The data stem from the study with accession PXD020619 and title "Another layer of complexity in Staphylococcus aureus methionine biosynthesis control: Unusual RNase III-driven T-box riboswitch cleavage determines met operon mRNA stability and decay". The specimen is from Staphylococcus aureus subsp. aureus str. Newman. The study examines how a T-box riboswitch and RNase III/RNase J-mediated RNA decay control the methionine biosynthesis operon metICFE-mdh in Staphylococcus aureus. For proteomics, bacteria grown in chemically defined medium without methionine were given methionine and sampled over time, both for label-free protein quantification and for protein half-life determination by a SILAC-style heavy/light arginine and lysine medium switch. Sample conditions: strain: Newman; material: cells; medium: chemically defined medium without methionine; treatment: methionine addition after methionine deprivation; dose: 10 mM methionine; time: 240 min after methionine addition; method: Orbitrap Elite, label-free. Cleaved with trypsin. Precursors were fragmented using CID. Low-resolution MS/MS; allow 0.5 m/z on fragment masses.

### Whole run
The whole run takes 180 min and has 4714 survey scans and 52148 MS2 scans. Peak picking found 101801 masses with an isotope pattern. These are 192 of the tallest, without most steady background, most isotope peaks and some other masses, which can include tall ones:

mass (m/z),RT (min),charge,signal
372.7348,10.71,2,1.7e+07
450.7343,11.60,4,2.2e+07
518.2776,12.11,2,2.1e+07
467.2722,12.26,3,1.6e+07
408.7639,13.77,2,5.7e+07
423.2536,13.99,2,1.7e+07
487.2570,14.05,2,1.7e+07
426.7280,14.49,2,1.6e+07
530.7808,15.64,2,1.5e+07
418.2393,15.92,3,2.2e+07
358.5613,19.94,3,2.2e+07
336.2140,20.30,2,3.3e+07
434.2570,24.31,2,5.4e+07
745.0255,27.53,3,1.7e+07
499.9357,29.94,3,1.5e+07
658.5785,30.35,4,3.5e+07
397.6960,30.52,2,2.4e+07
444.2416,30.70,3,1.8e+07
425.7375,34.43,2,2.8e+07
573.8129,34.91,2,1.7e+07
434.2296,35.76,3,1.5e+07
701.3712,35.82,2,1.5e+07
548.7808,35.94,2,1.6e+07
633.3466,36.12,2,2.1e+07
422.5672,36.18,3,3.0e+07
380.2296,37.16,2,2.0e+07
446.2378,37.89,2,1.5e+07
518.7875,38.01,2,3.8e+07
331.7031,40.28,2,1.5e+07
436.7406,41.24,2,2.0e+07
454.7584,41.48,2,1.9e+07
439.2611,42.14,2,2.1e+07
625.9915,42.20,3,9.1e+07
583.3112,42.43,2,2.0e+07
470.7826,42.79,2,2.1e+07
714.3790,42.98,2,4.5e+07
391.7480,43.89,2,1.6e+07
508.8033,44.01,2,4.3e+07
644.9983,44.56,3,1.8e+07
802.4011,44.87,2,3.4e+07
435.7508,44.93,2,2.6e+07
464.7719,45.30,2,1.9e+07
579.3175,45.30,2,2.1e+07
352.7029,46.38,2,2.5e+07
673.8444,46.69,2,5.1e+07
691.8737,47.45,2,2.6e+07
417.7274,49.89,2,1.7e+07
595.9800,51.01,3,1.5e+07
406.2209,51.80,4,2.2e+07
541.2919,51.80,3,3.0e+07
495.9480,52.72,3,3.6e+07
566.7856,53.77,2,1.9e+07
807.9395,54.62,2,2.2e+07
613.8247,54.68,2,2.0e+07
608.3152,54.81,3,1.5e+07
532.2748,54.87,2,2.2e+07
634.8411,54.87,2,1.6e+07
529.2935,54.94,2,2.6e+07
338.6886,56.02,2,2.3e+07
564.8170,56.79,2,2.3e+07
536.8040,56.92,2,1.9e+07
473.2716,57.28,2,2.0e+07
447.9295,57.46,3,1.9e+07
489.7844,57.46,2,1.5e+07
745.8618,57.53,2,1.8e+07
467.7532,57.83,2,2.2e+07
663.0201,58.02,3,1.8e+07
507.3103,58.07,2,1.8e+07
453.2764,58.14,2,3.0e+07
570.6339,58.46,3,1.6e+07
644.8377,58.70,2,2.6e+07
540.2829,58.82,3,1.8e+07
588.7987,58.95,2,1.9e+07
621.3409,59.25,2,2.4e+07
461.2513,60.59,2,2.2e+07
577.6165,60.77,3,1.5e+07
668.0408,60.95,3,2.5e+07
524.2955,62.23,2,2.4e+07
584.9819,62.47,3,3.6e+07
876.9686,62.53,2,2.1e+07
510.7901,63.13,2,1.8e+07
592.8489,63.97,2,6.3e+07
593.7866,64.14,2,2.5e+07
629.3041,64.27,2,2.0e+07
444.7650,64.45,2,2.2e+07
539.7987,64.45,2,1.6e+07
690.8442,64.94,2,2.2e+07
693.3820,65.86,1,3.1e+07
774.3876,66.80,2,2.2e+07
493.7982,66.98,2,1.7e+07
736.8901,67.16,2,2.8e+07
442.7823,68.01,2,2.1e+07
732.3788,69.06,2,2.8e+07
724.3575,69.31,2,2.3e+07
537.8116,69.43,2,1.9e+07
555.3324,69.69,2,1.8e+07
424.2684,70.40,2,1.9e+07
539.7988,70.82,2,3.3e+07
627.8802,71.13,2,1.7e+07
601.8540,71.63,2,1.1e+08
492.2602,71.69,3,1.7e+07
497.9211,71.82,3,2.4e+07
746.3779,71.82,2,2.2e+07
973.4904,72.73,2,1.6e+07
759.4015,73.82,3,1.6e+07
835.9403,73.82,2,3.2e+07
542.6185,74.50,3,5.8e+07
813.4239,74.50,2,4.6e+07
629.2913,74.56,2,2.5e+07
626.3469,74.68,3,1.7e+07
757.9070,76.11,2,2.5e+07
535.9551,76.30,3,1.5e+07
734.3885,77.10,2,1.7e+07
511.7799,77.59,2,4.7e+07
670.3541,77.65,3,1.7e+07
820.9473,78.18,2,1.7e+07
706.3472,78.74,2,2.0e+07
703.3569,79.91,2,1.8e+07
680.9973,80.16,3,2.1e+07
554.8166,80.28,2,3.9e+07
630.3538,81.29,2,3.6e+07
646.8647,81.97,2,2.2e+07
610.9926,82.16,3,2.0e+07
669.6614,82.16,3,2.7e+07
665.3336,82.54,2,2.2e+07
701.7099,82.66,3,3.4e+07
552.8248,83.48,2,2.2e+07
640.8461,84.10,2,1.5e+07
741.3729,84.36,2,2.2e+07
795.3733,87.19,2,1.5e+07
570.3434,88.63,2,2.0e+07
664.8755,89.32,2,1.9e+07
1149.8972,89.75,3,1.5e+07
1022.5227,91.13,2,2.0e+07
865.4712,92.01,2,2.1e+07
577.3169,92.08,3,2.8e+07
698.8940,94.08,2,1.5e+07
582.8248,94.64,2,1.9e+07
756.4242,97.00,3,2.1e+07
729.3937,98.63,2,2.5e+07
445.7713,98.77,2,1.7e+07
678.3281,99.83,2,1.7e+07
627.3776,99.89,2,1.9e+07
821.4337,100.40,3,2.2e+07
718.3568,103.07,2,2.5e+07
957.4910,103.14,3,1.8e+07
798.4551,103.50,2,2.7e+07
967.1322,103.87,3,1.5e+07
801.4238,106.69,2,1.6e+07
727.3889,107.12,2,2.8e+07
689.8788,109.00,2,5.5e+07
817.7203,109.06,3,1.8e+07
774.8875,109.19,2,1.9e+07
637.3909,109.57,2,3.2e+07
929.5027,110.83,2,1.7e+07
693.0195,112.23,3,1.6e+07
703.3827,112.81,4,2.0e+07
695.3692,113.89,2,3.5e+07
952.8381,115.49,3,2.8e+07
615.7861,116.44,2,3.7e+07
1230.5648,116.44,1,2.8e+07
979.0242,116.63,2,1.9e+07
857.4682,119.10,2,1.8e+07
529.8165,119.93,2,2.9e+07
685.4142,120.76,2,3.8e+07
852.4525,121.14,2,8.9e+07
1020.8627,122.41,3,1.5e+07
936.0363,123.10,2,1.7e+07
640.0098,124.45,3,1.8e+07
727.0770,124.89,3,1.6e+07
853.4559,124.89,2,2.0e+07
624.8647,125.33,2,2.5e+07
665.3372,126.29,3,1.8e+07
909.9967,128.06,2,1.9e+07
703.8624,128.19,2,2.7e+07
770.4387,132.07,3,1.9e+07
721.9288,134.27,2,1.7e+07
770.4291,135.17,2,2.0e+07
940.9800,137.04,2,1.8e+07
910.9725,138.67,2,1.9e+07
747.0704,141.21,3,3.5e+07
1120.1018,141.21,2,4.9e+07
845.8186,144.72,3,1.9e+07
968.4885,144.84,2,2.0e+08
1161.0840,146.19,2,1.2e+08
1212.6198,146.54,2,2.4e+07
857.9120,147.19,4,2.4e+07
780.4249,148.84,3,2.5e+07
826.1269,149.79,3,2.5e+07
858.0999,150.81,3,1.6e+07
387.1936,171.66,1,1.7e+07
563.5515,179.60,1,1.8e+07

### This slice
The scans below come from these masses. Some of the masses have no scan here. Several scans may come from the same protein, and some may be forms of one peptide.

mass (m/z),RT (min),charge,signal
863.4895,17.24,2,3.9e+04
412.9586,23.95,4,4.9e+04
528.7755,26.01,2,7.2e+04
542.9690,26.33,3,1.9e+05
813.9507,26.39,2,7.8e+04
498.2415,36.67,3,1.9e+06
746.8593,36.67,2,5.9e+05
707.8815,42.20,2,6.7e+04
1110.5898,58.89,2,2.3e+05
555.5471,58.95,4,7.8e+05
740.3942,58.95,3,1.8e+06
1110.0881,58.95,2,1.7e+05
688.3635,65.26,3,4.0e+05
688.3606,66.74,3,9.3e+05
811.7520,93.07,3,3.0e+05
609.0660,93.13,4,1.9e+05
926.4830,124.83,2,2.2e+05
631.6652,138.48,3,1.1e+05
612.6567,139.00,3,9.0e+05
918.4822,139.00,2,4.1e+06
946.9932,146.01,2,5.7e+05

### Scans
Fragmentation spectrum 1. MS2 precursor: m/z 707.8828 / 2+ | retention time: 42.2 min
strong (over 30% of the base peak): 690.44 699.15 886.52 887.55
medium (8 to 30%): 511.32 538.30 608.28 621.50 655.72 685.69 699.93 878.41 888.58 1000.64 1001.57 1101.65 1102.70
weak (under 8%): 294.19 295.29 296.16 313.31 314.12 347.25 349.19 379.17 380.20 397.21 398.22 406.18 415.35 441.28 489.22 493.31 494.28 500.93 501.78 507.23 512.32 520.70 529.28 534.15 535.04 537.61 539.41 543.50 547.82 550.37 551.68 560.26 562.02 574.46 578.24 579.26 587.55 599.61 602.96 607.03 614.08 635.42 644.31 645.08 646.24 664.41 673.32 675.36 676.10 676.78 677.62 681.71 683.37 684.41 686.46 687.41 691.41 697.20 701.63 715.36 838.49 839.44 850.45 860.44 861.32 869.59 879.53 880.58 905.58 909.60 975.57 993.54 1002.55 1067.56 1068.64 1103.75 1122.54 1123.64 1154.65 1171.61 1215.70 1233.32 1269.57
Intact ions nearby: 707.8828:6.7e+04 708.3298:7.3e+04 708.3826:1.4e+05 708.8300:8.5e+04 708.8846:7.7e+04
Peak identities: 296.16 [b3-H2O], 347.25 [y3], 397.21 [b4-H2O], 415.35 [b4], 511.32 [b5-H2O], 529.28 [b5], 574.46 [y5], 608.28 [b6-H2O or y11++], 675.36 [y6], 699.15 [p-H2O++], 886.52 [y8], 1000.64 [y9], 1001.57 [y9 isotope], 1101.65 [y10], 1102.70 [y10 isotope]
Proposed sequence: Q(deam)AITNPNTVQSIK - tentative; or QAITN(deam)PNTVQSIK - speculative
Protein: Chaperone protein DnaK (dnaK, A6QHC3), if the peptide is right

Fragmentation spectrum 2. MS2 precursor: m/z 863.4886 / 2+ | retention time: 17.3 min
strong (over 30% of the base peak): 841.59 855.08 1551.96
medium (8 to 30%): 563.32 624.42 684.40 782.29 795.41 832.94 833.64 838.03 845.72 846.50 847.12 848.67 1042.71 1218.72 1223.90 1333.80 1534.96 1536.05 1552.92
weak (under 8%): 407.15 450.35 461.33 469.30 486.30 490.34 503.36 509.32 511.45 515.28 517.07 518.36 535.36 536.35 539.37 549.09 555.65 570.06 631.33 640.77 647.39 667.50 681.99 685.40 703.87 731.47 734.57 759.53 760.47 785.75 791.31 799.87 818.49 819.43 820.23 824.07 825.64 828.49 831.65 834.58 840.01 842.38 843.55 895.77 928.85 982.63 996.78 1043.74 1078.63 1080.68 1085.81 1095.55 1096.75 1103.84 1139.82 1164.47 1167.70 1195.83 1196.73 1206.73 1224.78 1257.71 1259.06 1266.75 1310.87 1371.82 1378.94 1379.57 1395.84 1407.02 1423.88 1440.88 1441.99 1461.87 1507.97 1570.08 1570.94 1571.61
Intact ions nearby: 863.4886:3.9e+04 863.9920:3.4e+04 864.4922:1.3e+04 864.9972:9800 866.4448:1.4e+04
Peak identities: 469.30 [b4], 503.36 [y4], 667.50 [b6-NH3], 684.40 [b6], 685.40 [b6 isotope], 831.65 [y7], 1042.71 [y9], 1043.74 [y9 isotope], 1078.63 [b10-NH3], 1095.55 [b10], 1096.75 [b10 isotope], 1206.73 [b11-NH3], 1223.90 [b11], 1224.78 [b11 isotope], 1257.71 [y11], 1310.87 [b12], 1441.99 [y13], 1534.96 [b14-NH3], 1536.05 [b14-NH3 isotope], 1551.96 [b14], 1552.92 [b14 isotope], 1570.08 [y14], 1570.94 [y14 isotope]
Proposed sequence: RQAITNPNTVQSIKR - firm
Protein: Chaperone protein DnaK (dnaK, A6QHC3)

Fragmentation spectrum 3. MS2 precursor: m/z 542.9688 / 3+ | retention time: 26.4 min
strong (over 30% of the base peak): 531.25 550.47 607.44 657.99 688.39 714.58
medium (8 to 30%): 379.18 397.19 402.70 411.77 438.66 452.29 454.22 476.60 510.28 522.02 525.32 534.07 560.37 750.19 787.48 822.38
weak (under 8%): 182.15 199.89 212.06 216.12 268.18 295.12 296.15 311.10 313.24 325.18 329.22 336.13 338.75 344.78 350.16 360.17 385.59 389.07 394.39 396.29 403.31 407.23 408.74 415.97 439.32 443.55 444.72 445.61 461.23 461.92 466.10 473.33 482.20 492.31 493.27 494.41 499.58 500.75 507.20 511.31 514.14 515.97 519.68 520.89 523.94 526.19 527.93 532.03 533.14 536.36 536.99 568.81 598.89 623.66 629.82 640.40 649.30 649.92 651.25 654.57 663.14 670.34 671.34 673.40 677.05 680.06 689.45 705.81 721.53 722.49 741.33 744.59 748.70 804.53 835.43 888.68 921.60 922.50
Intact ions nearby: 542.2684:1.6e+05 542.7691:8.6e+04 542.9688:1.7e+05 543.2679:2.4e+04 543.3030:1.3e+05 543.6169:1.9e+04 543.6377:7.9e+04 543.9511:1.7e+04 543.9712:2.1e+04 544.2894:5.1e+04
Peak identities: 313.24 [b3], 360.17 [y2], 397.19 [b4-NH3], 411.77 [b8-H2O++], 473.33 [y3], 476.60 [y12+++], 510.28 [b5-H2O], 525.32 [b10-H2O++], 534.07 [b10++], 550.47 [y9++], 560.37 [y4], 607.44 [y10++], 657.99 [y11++], 688.39 [y5], 689.45 [y5 isotope], 714.58 [y12++], 750.19 [y13++], 787.48 [y6], 822.38 [b8-H2O]
Proposed sequence: QAITNPNTVQSIK(cam)R - fair
Protein: Chaperone protein DnaK (dnaK, A6QHC3), if the peptide is right

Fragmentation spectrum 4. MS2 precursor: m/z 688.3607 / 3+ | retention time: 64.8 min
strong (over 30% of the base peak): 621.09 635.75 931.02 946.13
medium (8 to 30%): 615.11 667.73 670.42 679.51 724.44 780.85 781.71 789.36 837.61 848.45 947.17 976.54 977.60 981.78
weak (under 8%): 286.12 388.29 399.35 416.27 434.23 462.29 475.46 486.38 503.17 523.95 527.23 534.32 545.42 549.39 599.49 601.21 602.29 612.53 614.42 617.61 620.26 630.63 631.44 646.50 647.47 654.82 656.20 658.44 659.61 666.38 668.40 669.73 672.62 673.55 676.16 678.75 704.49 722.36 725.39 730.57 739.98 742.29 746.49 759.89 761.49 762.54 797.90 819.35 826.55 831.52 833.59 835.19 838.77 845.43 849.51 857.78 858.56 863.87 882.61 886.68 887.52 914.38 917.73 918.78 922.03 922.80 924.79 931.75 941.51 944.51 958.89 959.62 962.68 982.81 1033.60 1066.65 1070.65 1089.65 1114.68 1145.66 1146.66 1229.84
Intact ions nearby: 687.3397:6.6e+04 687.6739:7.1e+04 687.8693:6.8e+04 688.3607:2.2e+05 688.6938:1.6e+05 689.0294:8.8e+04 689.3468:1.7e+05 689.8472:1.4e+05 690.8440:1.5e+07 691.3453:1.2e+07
Peak identities: 503.17 [y5], 615.11 [y18-H2O+++], 621.09 [y18+++], 667.73 [b13++], 704.49 [y13++], 739.98 [y14++], 789.36 [y15++], 831.52 [y8], 882.61 [y17++], 931.02 [y18++], 981.78 [y19++]
Proposed sequence: TTPSVVAFKN(deam)GETQVGEVAK - good
Protein: Chaperone protein DnaK (dnaK, A6QHC3)

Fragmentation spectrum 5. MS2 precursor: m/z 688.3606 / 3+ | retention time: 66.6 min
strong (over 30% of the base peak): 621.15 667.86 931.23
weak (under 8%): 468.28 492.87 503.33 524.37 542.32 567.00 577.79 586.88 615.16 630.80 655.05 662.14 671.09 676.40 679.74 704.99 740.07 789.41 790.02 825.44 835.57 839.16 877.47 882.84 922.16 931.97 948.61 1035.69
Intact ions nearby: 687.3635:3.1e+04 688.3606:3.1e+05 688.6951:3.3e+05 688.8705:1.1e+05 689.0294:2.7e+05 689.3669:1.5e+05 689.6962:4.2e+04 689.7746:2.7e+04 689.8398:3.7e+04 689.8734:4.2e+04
Same precursor as scan 4, but 2 min later. The peaks in common include scan 4's y14++, y15++, y18++ and y18+++.
Peak identities: 621.15 [y18+++], 740.07 [y14++], 789.41 [y15++], 922.16 [y18-H2O++], 931.23 [y18++]
Proposed sequence: TTPSVVAFKN(deam)GETQVGEVAK - fair; or TTPSVVAFKNGETQ(deam)VGEVAK - speculative
Protein: Chaperone protein DnaK (dnaK, A6QHC3)

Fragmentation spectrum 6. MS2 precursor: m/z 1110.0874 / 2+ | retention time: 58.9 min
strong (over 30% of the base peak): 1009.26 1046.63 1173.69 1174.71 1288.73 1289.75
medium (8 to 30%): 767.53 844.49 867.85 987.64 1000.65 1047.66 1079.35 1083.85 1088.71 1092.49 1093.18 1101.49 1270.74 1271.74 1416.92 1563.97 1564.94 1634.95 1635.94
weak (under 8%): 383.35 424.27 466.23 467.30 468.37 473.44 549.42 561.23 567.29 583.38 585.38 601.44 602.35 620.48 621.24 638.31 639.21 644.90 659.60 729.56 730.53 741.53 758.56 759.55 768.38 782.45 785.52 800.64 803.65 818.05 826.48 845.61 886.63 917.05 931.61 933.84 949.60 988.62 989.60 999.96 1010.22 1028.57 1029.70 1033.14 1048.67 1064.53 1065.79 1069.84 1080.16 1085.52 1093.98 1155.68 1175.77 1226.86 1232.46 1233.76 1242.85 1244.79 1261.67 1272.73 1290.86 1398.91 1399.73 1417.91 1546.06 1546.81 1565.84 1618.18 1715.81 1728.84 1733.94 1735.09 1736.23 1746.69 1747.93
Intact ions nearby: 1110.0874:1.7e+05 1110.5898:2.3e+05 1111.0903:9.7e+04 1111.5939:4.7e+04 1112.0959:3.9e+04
Relative to scan 4, the neutral mass is about 156.10 Da heavier. Moved by the same mass, divided by the ion's charge: scan 4's y5 to 659.60 (y6 here), y8 to 987.64 (y9 here), y13++ to 782.45 (y14++ here), y14++ to 818.05 (y15++ here), y15++ to 867.85 (y16++ here).
Peak identities: 468.37 [b5-H2O], 473.44 [y4], 567.29 [b6-H2O], 644.90 [y12++], 659.60 [y6], 741.53 [y7-NH3], 758.56 [y7], 759.55 [y7 isotope], 782.45 [y14++], 785.52 [b8-H2O], 803.65 [b8], 818.05 [y15++], 867.85 [y16++], 886.63 [y8], 917.05 [y17++], 931.61 [b9], 987.64 [y9], 988.62 [y9 isotope], 1009.26 [y19++], 1028.57 [b10-H2O], 1046.63 [b10], 1047.66 [b10 isotope], 1101.49 [p-H2O++], 1155.68 [y11-H2O], 1173.69 [y11], 1174.71 [y11 isotope], 1270.74 [y12-H2O], 1288.73 [y12], 1289.75 [y12 isotope], 1399.73 [y13-NH3], 1416.92 [y13], 1417.91 [y13 isotope], 1546.81 [y14-NH3], 1563.97 [y14], 1564.94 [y14 isotope], 1634.95 [y15], 1635.94 [y15 isotope], 1728.84 [b17-H2O], 1733.94 [y16], 1735.09 [y16 isotope]
Proposed sequence: TTPSVVAFKN(deam)GETQVGEVAKR - firm
Protein: Chaperone protein DnaK (dnaK, A6QHC3)

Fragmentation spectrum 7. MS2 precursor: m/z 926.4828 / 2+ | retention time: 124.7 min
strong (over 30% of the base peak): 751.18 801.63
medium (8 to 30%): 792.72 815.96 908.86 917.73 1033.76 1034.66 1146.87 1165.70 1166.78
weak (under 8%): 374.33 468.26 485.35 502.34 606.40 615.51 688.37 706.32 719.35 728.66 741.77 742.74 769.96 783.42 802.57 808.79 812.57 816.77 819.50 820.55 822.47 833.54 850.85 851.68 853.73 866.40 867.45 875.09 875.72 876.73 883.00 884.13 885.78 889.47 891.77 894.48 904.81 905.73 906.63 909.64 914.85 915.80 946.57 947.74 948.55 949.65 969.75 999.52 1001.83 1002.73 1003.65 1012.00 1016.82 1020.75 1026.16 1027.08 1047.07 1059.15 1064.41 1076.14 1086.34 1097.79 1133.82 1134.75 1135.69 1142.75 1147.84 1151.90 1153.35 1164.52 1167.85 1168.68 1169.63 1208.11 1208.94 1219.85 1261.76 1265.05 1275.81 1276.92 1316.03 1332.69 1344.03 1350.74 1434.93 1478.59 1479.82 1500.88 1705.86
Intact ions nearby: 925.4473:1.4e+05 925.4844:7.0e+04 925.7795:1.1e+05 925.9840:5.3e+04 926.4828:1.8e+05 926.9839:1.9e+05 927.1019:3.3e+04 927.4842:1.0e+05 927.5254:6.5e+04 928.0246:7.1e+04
Peak identities: 374.33 [y3], 485.35 [y4-NH3], 502.34 [y4], 615.51 [y5], 688.37 [b6-H2O], 706.32 [b6], 728.66 [y6], 751.18 [y13++], 792.72 [y14-H2O++], 801.63 [y14++], 819.50 [b7], 820.55 [b7 isotope], 875.72 [y7], 876.73 [y7 isotope], 889.47 [b8-NH3], 917.73 [p-H2O++], 946.57 [y8], 947.74 [y8 isotope], 1033.76 [y9], 1034.66 [y9 isotope], 1146.87 [y10], 1147.84 [y10 isotope], 1275.81 [y11], 1276.92 [y11 isotope], 1332.69 [b12-H2O], 1350.74 [b12], 1500.88 [y13], 1705.86 [b15]
Proposed sequence: SYTPQEISAM(ox)ILQNLK - firm
Protein: Chaperone protein DnaK (dnaK, A6QHC3)

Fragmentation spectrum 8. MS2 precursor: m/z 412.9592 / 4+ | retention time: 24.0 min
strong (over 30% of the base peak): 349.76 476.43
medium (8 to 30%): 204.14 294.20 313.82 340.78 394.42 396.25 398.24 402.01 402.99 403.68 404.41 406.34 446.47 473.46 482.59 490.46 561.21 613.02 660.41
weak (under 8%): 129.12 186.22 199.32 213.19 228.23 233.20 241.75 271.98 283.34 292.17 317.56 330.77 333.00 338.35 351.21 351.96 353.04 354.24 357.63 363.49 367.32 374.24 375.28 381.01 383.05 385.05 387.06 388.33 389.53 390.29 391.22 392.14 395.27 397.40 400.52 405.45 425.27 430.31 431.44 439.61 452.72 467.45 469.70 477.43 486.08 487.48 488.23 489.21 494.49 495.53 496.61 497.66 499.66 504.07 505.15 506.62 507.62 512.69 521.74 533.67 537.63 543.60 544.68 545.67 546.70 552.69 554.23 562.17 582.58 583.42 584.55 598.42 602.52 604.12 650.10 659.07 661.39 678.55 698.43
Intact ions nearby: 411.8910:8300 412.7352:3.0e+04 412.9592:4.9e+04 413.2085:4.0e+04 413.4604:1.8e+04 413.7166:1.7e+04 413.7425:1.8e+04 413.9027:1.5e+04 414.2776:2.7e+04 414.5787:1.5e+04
Peak identities: 204.14 [y2], 294.20 [b2], 349.76 [b6++], 402.01 [b10+++], 425.27 [b3], 446.47 [y4], 476.43 [y8++], 561.21 [y5], 613.02 [y11++], 660.41 [y6], 661.39 [y6 isotope], 698.43 [b6]
Proposed sequence: RHMGTDYKVDIEGK - firm
Protein: Chaperone protein DnaK (dnaK, A6QHC3)

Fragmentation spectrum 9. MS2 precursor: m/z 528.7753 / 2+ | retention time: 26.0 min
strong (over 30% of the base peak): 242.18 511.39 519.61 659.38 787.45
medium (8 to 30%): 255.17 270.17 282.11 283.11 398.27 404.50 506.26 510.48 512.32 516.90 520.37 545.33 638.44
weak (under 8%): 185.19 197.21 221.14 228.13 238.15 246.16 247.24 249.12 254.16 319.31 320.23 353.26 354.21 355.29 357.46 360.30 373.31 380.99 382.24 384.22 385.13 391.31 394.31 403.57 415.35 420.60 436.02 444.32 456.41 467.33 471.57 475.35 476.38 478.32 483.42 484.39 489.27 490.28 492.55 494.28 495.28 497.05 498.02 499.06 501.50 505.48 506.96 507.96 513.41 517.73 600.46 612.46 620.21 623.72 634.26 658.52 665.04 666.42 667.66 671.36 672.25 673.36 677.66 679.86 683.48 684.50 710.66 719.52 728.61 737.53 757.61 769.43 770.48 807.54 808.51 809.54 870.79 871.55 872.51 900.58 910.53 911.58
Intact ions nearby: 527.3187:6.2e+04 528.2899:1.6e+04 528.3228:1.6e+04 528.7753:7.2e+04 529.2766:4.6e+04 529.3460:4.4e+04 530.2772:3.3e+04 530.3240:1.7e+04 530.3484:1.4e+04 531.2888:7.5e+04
Peak identities: 242.18 [a2], 270.17 [b2], 319.31 [y3], 398.27 [b3], 494.28 [b4-H2O], 495.28 [b4-NH3], 519.61 [p-H2O++], 545.33 [y5], 659.38 [y6], 769.43 [y7-H2O], 787.45 [y7], 900.58 [y8]
Proposed sequence: (cam)-VIQNPEGSR - fair
Protein: Chaperone protein DnaK (dnaK, A6QHC3), if the peptide is right

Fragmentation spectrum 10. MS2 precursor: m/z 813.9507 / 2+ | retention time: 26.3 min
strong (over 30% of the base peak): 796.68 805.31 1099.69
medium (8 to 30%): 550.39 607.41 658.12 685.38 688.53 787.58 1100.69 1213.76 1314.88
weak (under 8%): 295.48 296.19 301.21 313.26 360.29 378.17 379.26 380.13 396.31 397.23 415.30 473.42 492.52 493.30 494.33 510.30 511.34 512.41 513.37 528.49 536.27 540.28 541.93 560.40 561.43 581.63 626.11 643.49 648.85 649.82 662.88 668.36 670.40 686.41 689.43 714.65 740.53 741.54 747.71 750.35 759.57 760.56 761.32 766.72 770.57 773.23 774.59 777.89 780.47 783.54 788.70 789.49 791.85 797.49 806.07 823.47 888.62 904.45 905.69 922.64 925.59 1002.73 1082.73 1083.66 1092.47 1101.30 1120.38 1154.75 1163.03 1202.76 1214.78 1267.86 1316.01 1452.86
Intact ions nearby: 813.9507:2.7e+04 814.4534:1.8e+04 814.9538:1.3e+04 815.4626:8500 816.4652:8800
Peak identities: 313.26 [b3], 360.29 [y2], 397.23 [b4-NH3], 473.42 [y3], 510.30 [b5-H2O], 511.34 [b5-NH3], 550.39 [y9++], 560.40 [y4], 561.43 [y4 isotope], 607.41 [b6-H2O], 658.12 [y11++], 688.53 [y5], 689.43 [y5 isotope], 714.65 [y12++], 787.58 [y6], 788.70 [y6 isotope], 805.31 [p-H2O++], 888.62 [y7], 1099.69 [y9], 1100.69 [y9 isotope], 1213.76 [y10], 1214.78 [y10 isotope], 1314.88 [y11], 1316.01 [y11 isotope], 1452.86 [b13]
Proposed sequence: QAITNPNTVQSIK(cam)R - good
Protein: Chaperone protein DnaK (dnaK, A6QHC3)

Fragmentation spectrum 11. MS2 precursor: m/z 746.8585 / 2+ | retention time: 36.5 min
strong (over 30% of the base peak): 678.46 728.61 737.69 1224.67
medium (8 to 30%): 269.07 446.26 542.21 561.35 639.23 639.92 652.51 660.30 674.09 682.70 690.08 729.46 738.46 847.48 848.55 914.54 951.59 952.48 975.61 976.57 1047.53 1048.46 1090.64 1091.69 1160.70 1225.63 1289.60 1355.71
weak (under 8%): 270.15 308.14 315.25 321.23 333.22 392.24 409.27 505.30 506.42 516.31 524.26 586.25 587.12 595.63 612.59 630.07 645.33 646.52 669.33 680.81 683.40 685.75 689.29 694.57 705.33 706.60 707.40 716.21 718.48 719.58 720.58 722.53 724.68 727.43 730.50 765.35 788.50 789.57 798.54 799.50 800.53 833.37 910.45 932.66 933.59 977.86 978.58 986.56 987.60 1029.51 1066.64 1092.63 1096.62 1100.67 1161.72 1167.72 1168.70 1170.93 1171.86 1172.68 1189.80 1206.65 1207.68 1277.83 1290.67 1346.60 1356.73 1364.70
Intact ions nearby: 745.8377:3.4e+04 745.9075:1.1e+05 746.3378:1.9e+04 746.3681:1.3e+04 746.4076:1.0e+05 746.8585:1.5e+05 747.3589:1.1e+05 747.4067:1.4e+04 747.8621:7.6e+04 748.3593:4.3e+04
Against scan 8, the neutral mass is about 156.11 Da lighter. The peaks in common include scan 8's y4, y5 and y6. Moved by the same mass: scan 8's b3 to 269.07 (b2 here), b6 to 542.21 (b5 here).
Peak identities: 269.07 [b2], 308.14 [b3-H2O], 315.25 [y3-H2O], 333.22 [y3], 409.27 [b4-H2O], 446.26 [y4], 524.26 [b5-H2O], 542.21 [b5], 561.35 [y5], 660.30 [y6], 674.09 [b12++], 678.46 [y12++], 705.33 [b6], 737.69 [p-H2O++], 788.50 [y7], 789.57 [y7 isotope], 833.37 [b7], 914.54 [b8-H2O], 951.59 [y8], 952.48 [y8 isotope], 1029.51 [b9-H2O], 1047.53 [b9], 1048.46 [b9 isotope], 1066.64 [y9], 1160.70 [b10], 1161.72 [b10 isotope], 1167.72 [y10], 1168.70 [y10 isotope], 1206.65 [y11-H2O], 1224.67 [y11], 1225.63 [y11 isotope], 1289.60 [b11], 1290.67 [b11 isotope], 1346.60 [b12], 1355.71 [y12], 1356.73 [y12 isotope]
Proposed sequence: HMGTDYKVDIEGK - firm
Protein: Chaperone protein DnaK (dnaK, A6QHC3)

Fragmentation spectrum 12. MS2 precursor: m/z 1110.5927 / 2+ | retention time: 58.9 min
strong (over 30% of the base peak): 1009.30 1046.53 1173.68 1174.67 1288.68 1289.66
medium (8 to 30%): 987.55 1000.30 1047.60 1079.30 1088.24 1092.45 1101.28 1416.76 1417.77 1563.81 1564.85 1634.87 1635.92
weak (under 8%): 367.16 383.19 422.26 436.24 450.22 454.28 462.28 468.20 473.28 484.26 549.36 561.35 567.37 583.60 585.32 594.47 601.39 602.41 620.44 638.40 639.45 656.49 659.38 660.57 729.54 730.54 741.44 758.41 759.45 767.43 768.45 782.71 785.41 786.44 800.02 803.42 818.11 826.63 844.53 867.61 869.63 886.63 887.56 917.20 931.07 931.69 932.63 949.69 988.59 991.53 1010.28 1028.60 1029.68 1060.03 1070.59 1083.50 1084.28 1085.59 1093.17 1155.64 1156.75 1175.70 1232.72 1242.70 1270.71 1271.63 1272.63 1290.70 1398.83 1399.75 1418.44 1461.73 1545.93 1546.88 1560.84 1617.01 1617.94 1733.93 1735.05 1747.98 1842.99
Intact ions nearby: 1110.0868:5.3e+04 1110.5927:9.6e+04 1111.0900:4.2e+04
Peak identities: 473.28 [y4], 638.40 [b7-H2O], 639.45 [b7-H2O isotope], 659.38 [y6], 758.41 [y7], 759.45 [y7 isotope], 785.41 [b8-H2O], 803.42 [b8], 818.11 [y15++], 867.61 [y16++], 987.55 [y9], 988.59 [y9 isotope], 1000.30 [y19-H2O++], 1009.30 [y19++], 1028.60 [b10-H2O], 1046.53 [b10], 1047.60 [b10 isotope], 1101.28 [p-H2O++], 1155.64 [y11-H2O], 1173.68 [y11], 1174.67 [y11 isotope], 1232.72 [b12], 1270.71 [y12-H2O], 1288.68 [y12], 1289.66 [y12 isotope], 1398.83 [y13-H2O], 1416.76 [y13], 1417.77 [y13 isotope], 1461.73 [b14], 1545.93 [y14-H2O], 1560.84 [b15], 1563.81 [y14], 1564.85 [y14 isotope], 1634.87 [y15], 1635.92 [y15 isotope], 1733.93 [y16], 1735.05 [y16 isotope]
Proposed sequence: TTPSVVAFKN(deam)GETQVGEVAKR picked at isotope +1 - good
Protein: Chaperone protein DnaK (dnaK, A6QHC3)

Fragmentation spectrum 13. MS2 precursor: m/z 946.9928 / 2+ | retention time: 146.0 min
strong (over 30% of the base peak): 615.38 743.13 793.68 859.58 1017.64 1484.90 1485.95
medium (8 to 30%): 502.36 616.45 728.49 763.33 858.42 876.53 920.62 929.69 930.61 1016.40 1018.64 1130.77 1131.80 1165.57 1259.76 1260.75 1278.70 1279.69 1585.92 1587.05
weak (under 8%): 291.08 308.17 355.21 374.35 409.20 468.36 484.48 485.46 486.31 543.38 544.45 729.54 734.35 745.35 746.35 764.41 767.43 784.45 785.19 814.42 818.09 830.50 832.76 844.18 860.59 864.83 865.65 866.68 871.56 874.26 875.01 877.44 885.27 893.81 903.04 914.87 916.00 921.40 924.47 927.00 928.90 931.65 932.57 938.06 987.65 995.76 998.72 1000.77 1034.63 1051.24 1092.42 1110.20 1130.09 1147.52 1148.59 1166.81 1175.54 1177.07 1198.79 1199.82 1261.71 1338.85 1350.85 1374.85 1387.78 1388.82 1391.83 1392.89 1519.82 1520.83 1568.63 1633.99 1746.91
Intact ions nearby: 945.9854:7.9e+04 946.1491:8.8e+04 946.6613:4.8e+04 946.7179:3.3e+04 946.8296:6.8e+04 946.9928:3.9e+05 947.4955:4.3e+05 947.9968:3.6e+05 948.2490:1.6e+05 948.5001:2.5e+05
Against scan 7, this peptide measures about 41.02 Da heavier. Recurring here: scan 7's y3, y4, y5 and y6. Moved by the same mass: scan 7's b12 to 1391.83, b15 to 1746.91.
Peak identities: 308.17 [b2], 374.35 [y3], 409.20 [b3], 502.36 [y4], 615.38 [y5], 616.45 [y5 isotope], 728.49 [y6], 729.54 [y6 isotope], 743.13 [y13++], 745.35 [b6-H2O], 763.33 [b6], 764.41 [b6 isotope], 793.68 [y14++], 858.42 [b7-H2O], 859.58 [y7], 860.59 [y7 isotope], 876.53 [b7], 877.44 [b7 isotope], 930.61 [y8], 931.65 [y8 isotope], 938.06 [p-H2O++], 1016.40 [b9-H2O], 1017.64 [y9], 1018.64 [y9 isotope], 1034.63 [b9], 1130.77 [y10], 1131.80 [y10 isotope], 1147.52 [b10-H2O], 1148.59 [b10-NH3], 1165.57 [b10], 1259.76 [y11], 1260.75 [y11 isotope], 1278.70 [b11], 1279.69 [b11 isotope], 1387.78 [y12], 1388.82 [y12 isotope], 1391.83 [b12], 1392.89 [b12 isotope], 1484.90 [y13], 1485.95 [y13 isotope], 1519.82 [b13], 1520.83 [b13 isotope], 1585.92 [y14], 1633.99 [b14], 1746.91 [b15]
Proposed sequence: (cam)-SYTPQEISAMILQNLK - tentative
Protein: Chaperone protein DnaK (dnaK, A6QHC3), if the peptide is right

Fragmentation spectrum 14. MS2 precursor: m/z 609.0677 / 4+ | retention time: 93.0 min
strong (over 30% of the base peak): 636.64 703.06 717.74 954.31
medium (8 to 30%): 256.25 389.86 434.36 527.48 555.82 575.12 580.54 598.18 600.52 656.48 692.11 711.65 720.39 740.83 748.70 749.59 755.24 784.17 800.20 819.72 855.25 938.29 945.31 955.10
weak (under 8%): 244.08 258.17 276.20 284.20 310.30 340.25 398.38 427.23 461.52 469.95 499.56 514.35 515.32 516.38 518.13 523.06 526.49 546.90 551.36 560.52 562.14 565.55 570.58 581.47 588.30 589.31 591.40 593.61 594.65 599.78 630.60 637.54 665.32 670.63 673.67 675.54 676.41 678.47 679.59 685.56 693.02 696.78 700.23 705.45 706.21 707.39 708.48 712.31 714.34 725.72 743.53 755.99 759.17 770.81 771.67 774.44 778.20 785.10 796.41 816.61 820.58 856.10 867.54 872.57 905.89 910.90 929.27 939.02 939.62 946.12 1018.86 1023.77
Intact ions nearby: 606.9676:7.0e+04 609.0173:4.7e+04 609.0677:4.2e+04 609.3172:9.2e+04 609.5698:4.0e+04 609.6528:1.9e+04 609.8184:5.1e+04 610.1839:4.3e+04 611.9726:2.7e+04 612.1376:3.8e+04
Peak identities: 256.25 [a2], 276.20 [y2], 284.20 [b2], 398.38 [b3], 434.36 [b8++], 527.48 [b4], 575.12 [y10++], 636.64 [y18+++], 656.48 [y11++], 692.11 [y12++], 717.74 [y20+++], 720.39 [b20+++], 748.70 [y13++], 755.24 [y21+++], 784.17 [y14++], 796.41 [b7], 819.72 [y15++], 855.25 [y16++], 867.54 [b8], 954.31 [y18++]
Proposed sequence: (cam)-IINEPTAAALAYGLDKTDKDEK - good
Protein: Chaperone protein DnaK (dnaK, A6QHC3)

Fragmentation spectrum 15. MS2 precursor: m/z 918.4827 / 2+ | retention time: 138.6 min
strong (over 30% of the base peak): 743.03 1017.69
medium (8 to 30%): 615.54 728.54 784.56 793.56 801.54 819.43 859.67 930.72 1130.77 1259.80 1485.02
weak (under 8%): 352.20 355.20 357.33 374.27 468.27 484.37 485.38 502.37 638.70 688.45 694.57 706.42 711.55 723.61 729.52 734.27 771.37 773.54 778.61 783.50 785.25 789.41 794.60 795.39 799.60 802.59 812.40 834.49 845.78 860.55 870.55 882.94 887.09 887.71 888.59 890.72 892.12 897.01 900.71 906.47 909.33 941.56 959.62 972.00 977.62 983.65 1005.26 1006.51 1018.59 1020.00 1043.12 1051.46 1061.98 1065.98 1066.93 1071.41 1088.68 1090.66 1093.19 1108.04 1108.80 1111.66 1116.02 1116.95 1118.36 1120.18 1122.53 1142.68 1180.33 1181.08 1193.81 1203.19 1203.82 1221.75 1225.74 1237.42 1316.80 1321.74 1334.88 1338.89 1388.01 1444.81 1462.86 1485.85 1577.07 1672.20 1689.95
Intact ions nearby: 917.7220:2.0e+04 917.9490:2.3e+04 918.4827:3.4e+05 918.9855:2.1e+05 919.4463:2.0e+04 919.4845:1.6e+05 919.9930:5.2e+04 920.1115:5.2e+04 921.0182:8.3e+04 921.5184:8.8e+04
Relative to scan 7, this peptide measures about 16.00 Da lighter. Shared peaks include scan 7's b6, b7, y3, y4, y5 and y6. Moved by the same mass: that scan's b12 to 1334.88, b15 to 1689.95, y7 to 859.67, y8 to 930.72, y9 to 1017.69.
Peak identities: 374.27 [y3], 502.37 [y4], 615.54 [y5], 688.45 [b6-H2O], 706.42 [b6], 728.54 [y6], 729.52 [y6 isotope], 743.03 [y13++], 784.56 [y14-H2O++], 793.56 [y14++], 801.54 [b7-H2O], 819.43 [b7], 859.67 [y7], 860.55 [y7 isotope], 888.59 [b8-H2O], 930.72 [y8], 959.62 [b9-H2O], 1017.69 [y9], 1018.59 [y9 isotope], 1090.66 [b10-H2O], 1108.80 [b10], 1130.77 [y10], 1203.82 [b11-H2O], 1221.75 [b11], 1259.80 [y11], 1316.80 [b12-H2O], 1334.88 [b12], 1388.01 [y12], 1462.86 [b13], 1485.02 [y13], 1485.85 [y13 isotope], 1689.95 [b15]
Proposed sequence: SYTPQEISAMILQNLK - firm
Protein: Chaperone protein DnaK (dnaK, A6QHC3)

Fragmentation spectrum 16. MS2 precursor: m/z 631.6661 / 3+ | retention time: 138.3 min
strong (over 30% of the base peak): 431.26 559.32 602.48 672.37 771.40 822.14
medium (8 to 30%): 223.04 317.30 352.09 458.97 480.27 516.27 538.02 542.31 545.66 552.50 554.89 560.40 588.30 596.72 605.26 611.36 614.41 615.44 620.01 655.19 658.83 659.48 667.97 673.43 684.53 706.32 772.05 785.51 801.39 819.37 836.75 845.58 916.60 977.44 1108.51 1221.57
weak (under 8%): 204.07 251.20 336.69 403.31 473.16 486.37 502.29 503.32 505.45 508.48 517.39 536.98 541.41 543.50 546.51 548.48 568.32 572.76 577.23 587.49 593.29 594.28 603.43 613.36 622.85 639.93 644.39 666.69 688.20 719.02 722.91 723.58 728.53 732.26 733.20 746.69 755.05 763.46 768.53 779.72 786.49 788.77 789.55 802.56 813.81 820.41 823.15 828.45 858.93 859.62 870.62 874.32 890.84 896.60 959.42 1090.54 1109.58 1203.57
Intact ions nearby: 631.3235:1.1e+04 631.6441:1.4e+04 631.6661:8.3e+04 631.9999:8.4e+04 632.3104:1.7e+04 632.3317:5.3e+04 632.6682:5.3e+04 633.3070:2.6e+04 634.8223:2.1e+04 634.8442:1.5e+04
Peak identities: nothing assigned
Proposed sequence: unassigned

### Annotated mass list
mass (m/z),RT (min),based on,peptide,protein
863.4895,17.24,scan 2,RQAITNPNTVQSIKR,dnaK
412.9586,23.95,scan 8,RHMGTDYKVDIEGK,dnaK
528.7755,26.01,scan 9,(cam)-VIQNPEGSR (uncertain),"dnaK, if the peptide is right"
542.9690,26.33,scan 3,QAITNPNTVQSIK(cam)R (uncertain),"dnaK, if the peptide is right"
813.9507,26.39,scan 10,QAITNPNTVQSIK(cam)R,dnaK
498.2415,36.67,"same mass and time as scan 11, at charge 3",HMGTDYKVDIEGK,dnaK
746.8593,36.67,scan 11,HMGTDYKVDIEGK,dnaK
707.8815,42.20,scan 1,Q(deam)AITNPNTVQSIK (uncertain),"dnaK, if the peptide is right"
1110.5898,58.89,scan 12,TTPSVVAFKN(deam)GETQVGEVAKR picked at isotope +1,dnaK
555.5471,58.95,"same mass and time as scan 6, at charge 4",TTPSVVAFKN(deam)GETQVGEVAKR,dnaK
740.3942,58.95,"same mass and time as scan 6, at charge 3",TTPSVVAFKN(deam)GETQVGEVAKR,dnaK
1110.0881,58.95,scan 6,TTPSVVAFKN(deam)GETQVGEVAKR,dnaK
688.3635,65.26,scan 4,TTPSVVAFKN(deam)GETQVGEVAK,dnaK
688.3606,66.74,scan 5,TTPSVVAFKN(deam)GETQVGEVAK (site uncertain),dnaK
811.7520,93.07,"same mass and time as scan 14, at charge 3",(cam)-IINEPTAAALAYGLDKTDKDEK,dnaK
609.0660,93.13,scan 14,(cam)-IINEPTAAALAYGLDKTDKDEK,dnaK
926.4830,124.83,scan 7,SYTPQEISAM(ox)ILQNLK,dnaK
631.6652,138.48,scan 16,unlabelled,-
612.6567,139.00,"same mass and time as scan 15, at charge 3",SYTPQEISAMILQNLK,dnaK
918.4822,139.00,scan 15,SYTPQEISAMILQNLK,dnaK
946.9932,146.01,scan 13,(cam)-SYTPQEISAMILQNLK (uncertain),"dnaK, if the peptide is right"

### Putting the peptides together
- Scans 2, 4, 5, 6, 7, 8, 10, 11, 12, 14 and 15: 8 peptides of Chaperone protein DnaK (dnaK, A6QHC3). These scans cover residues 35-98 and 142-163 of its 610 residues. Scans 1, 3, 9 and 13 may belong here too.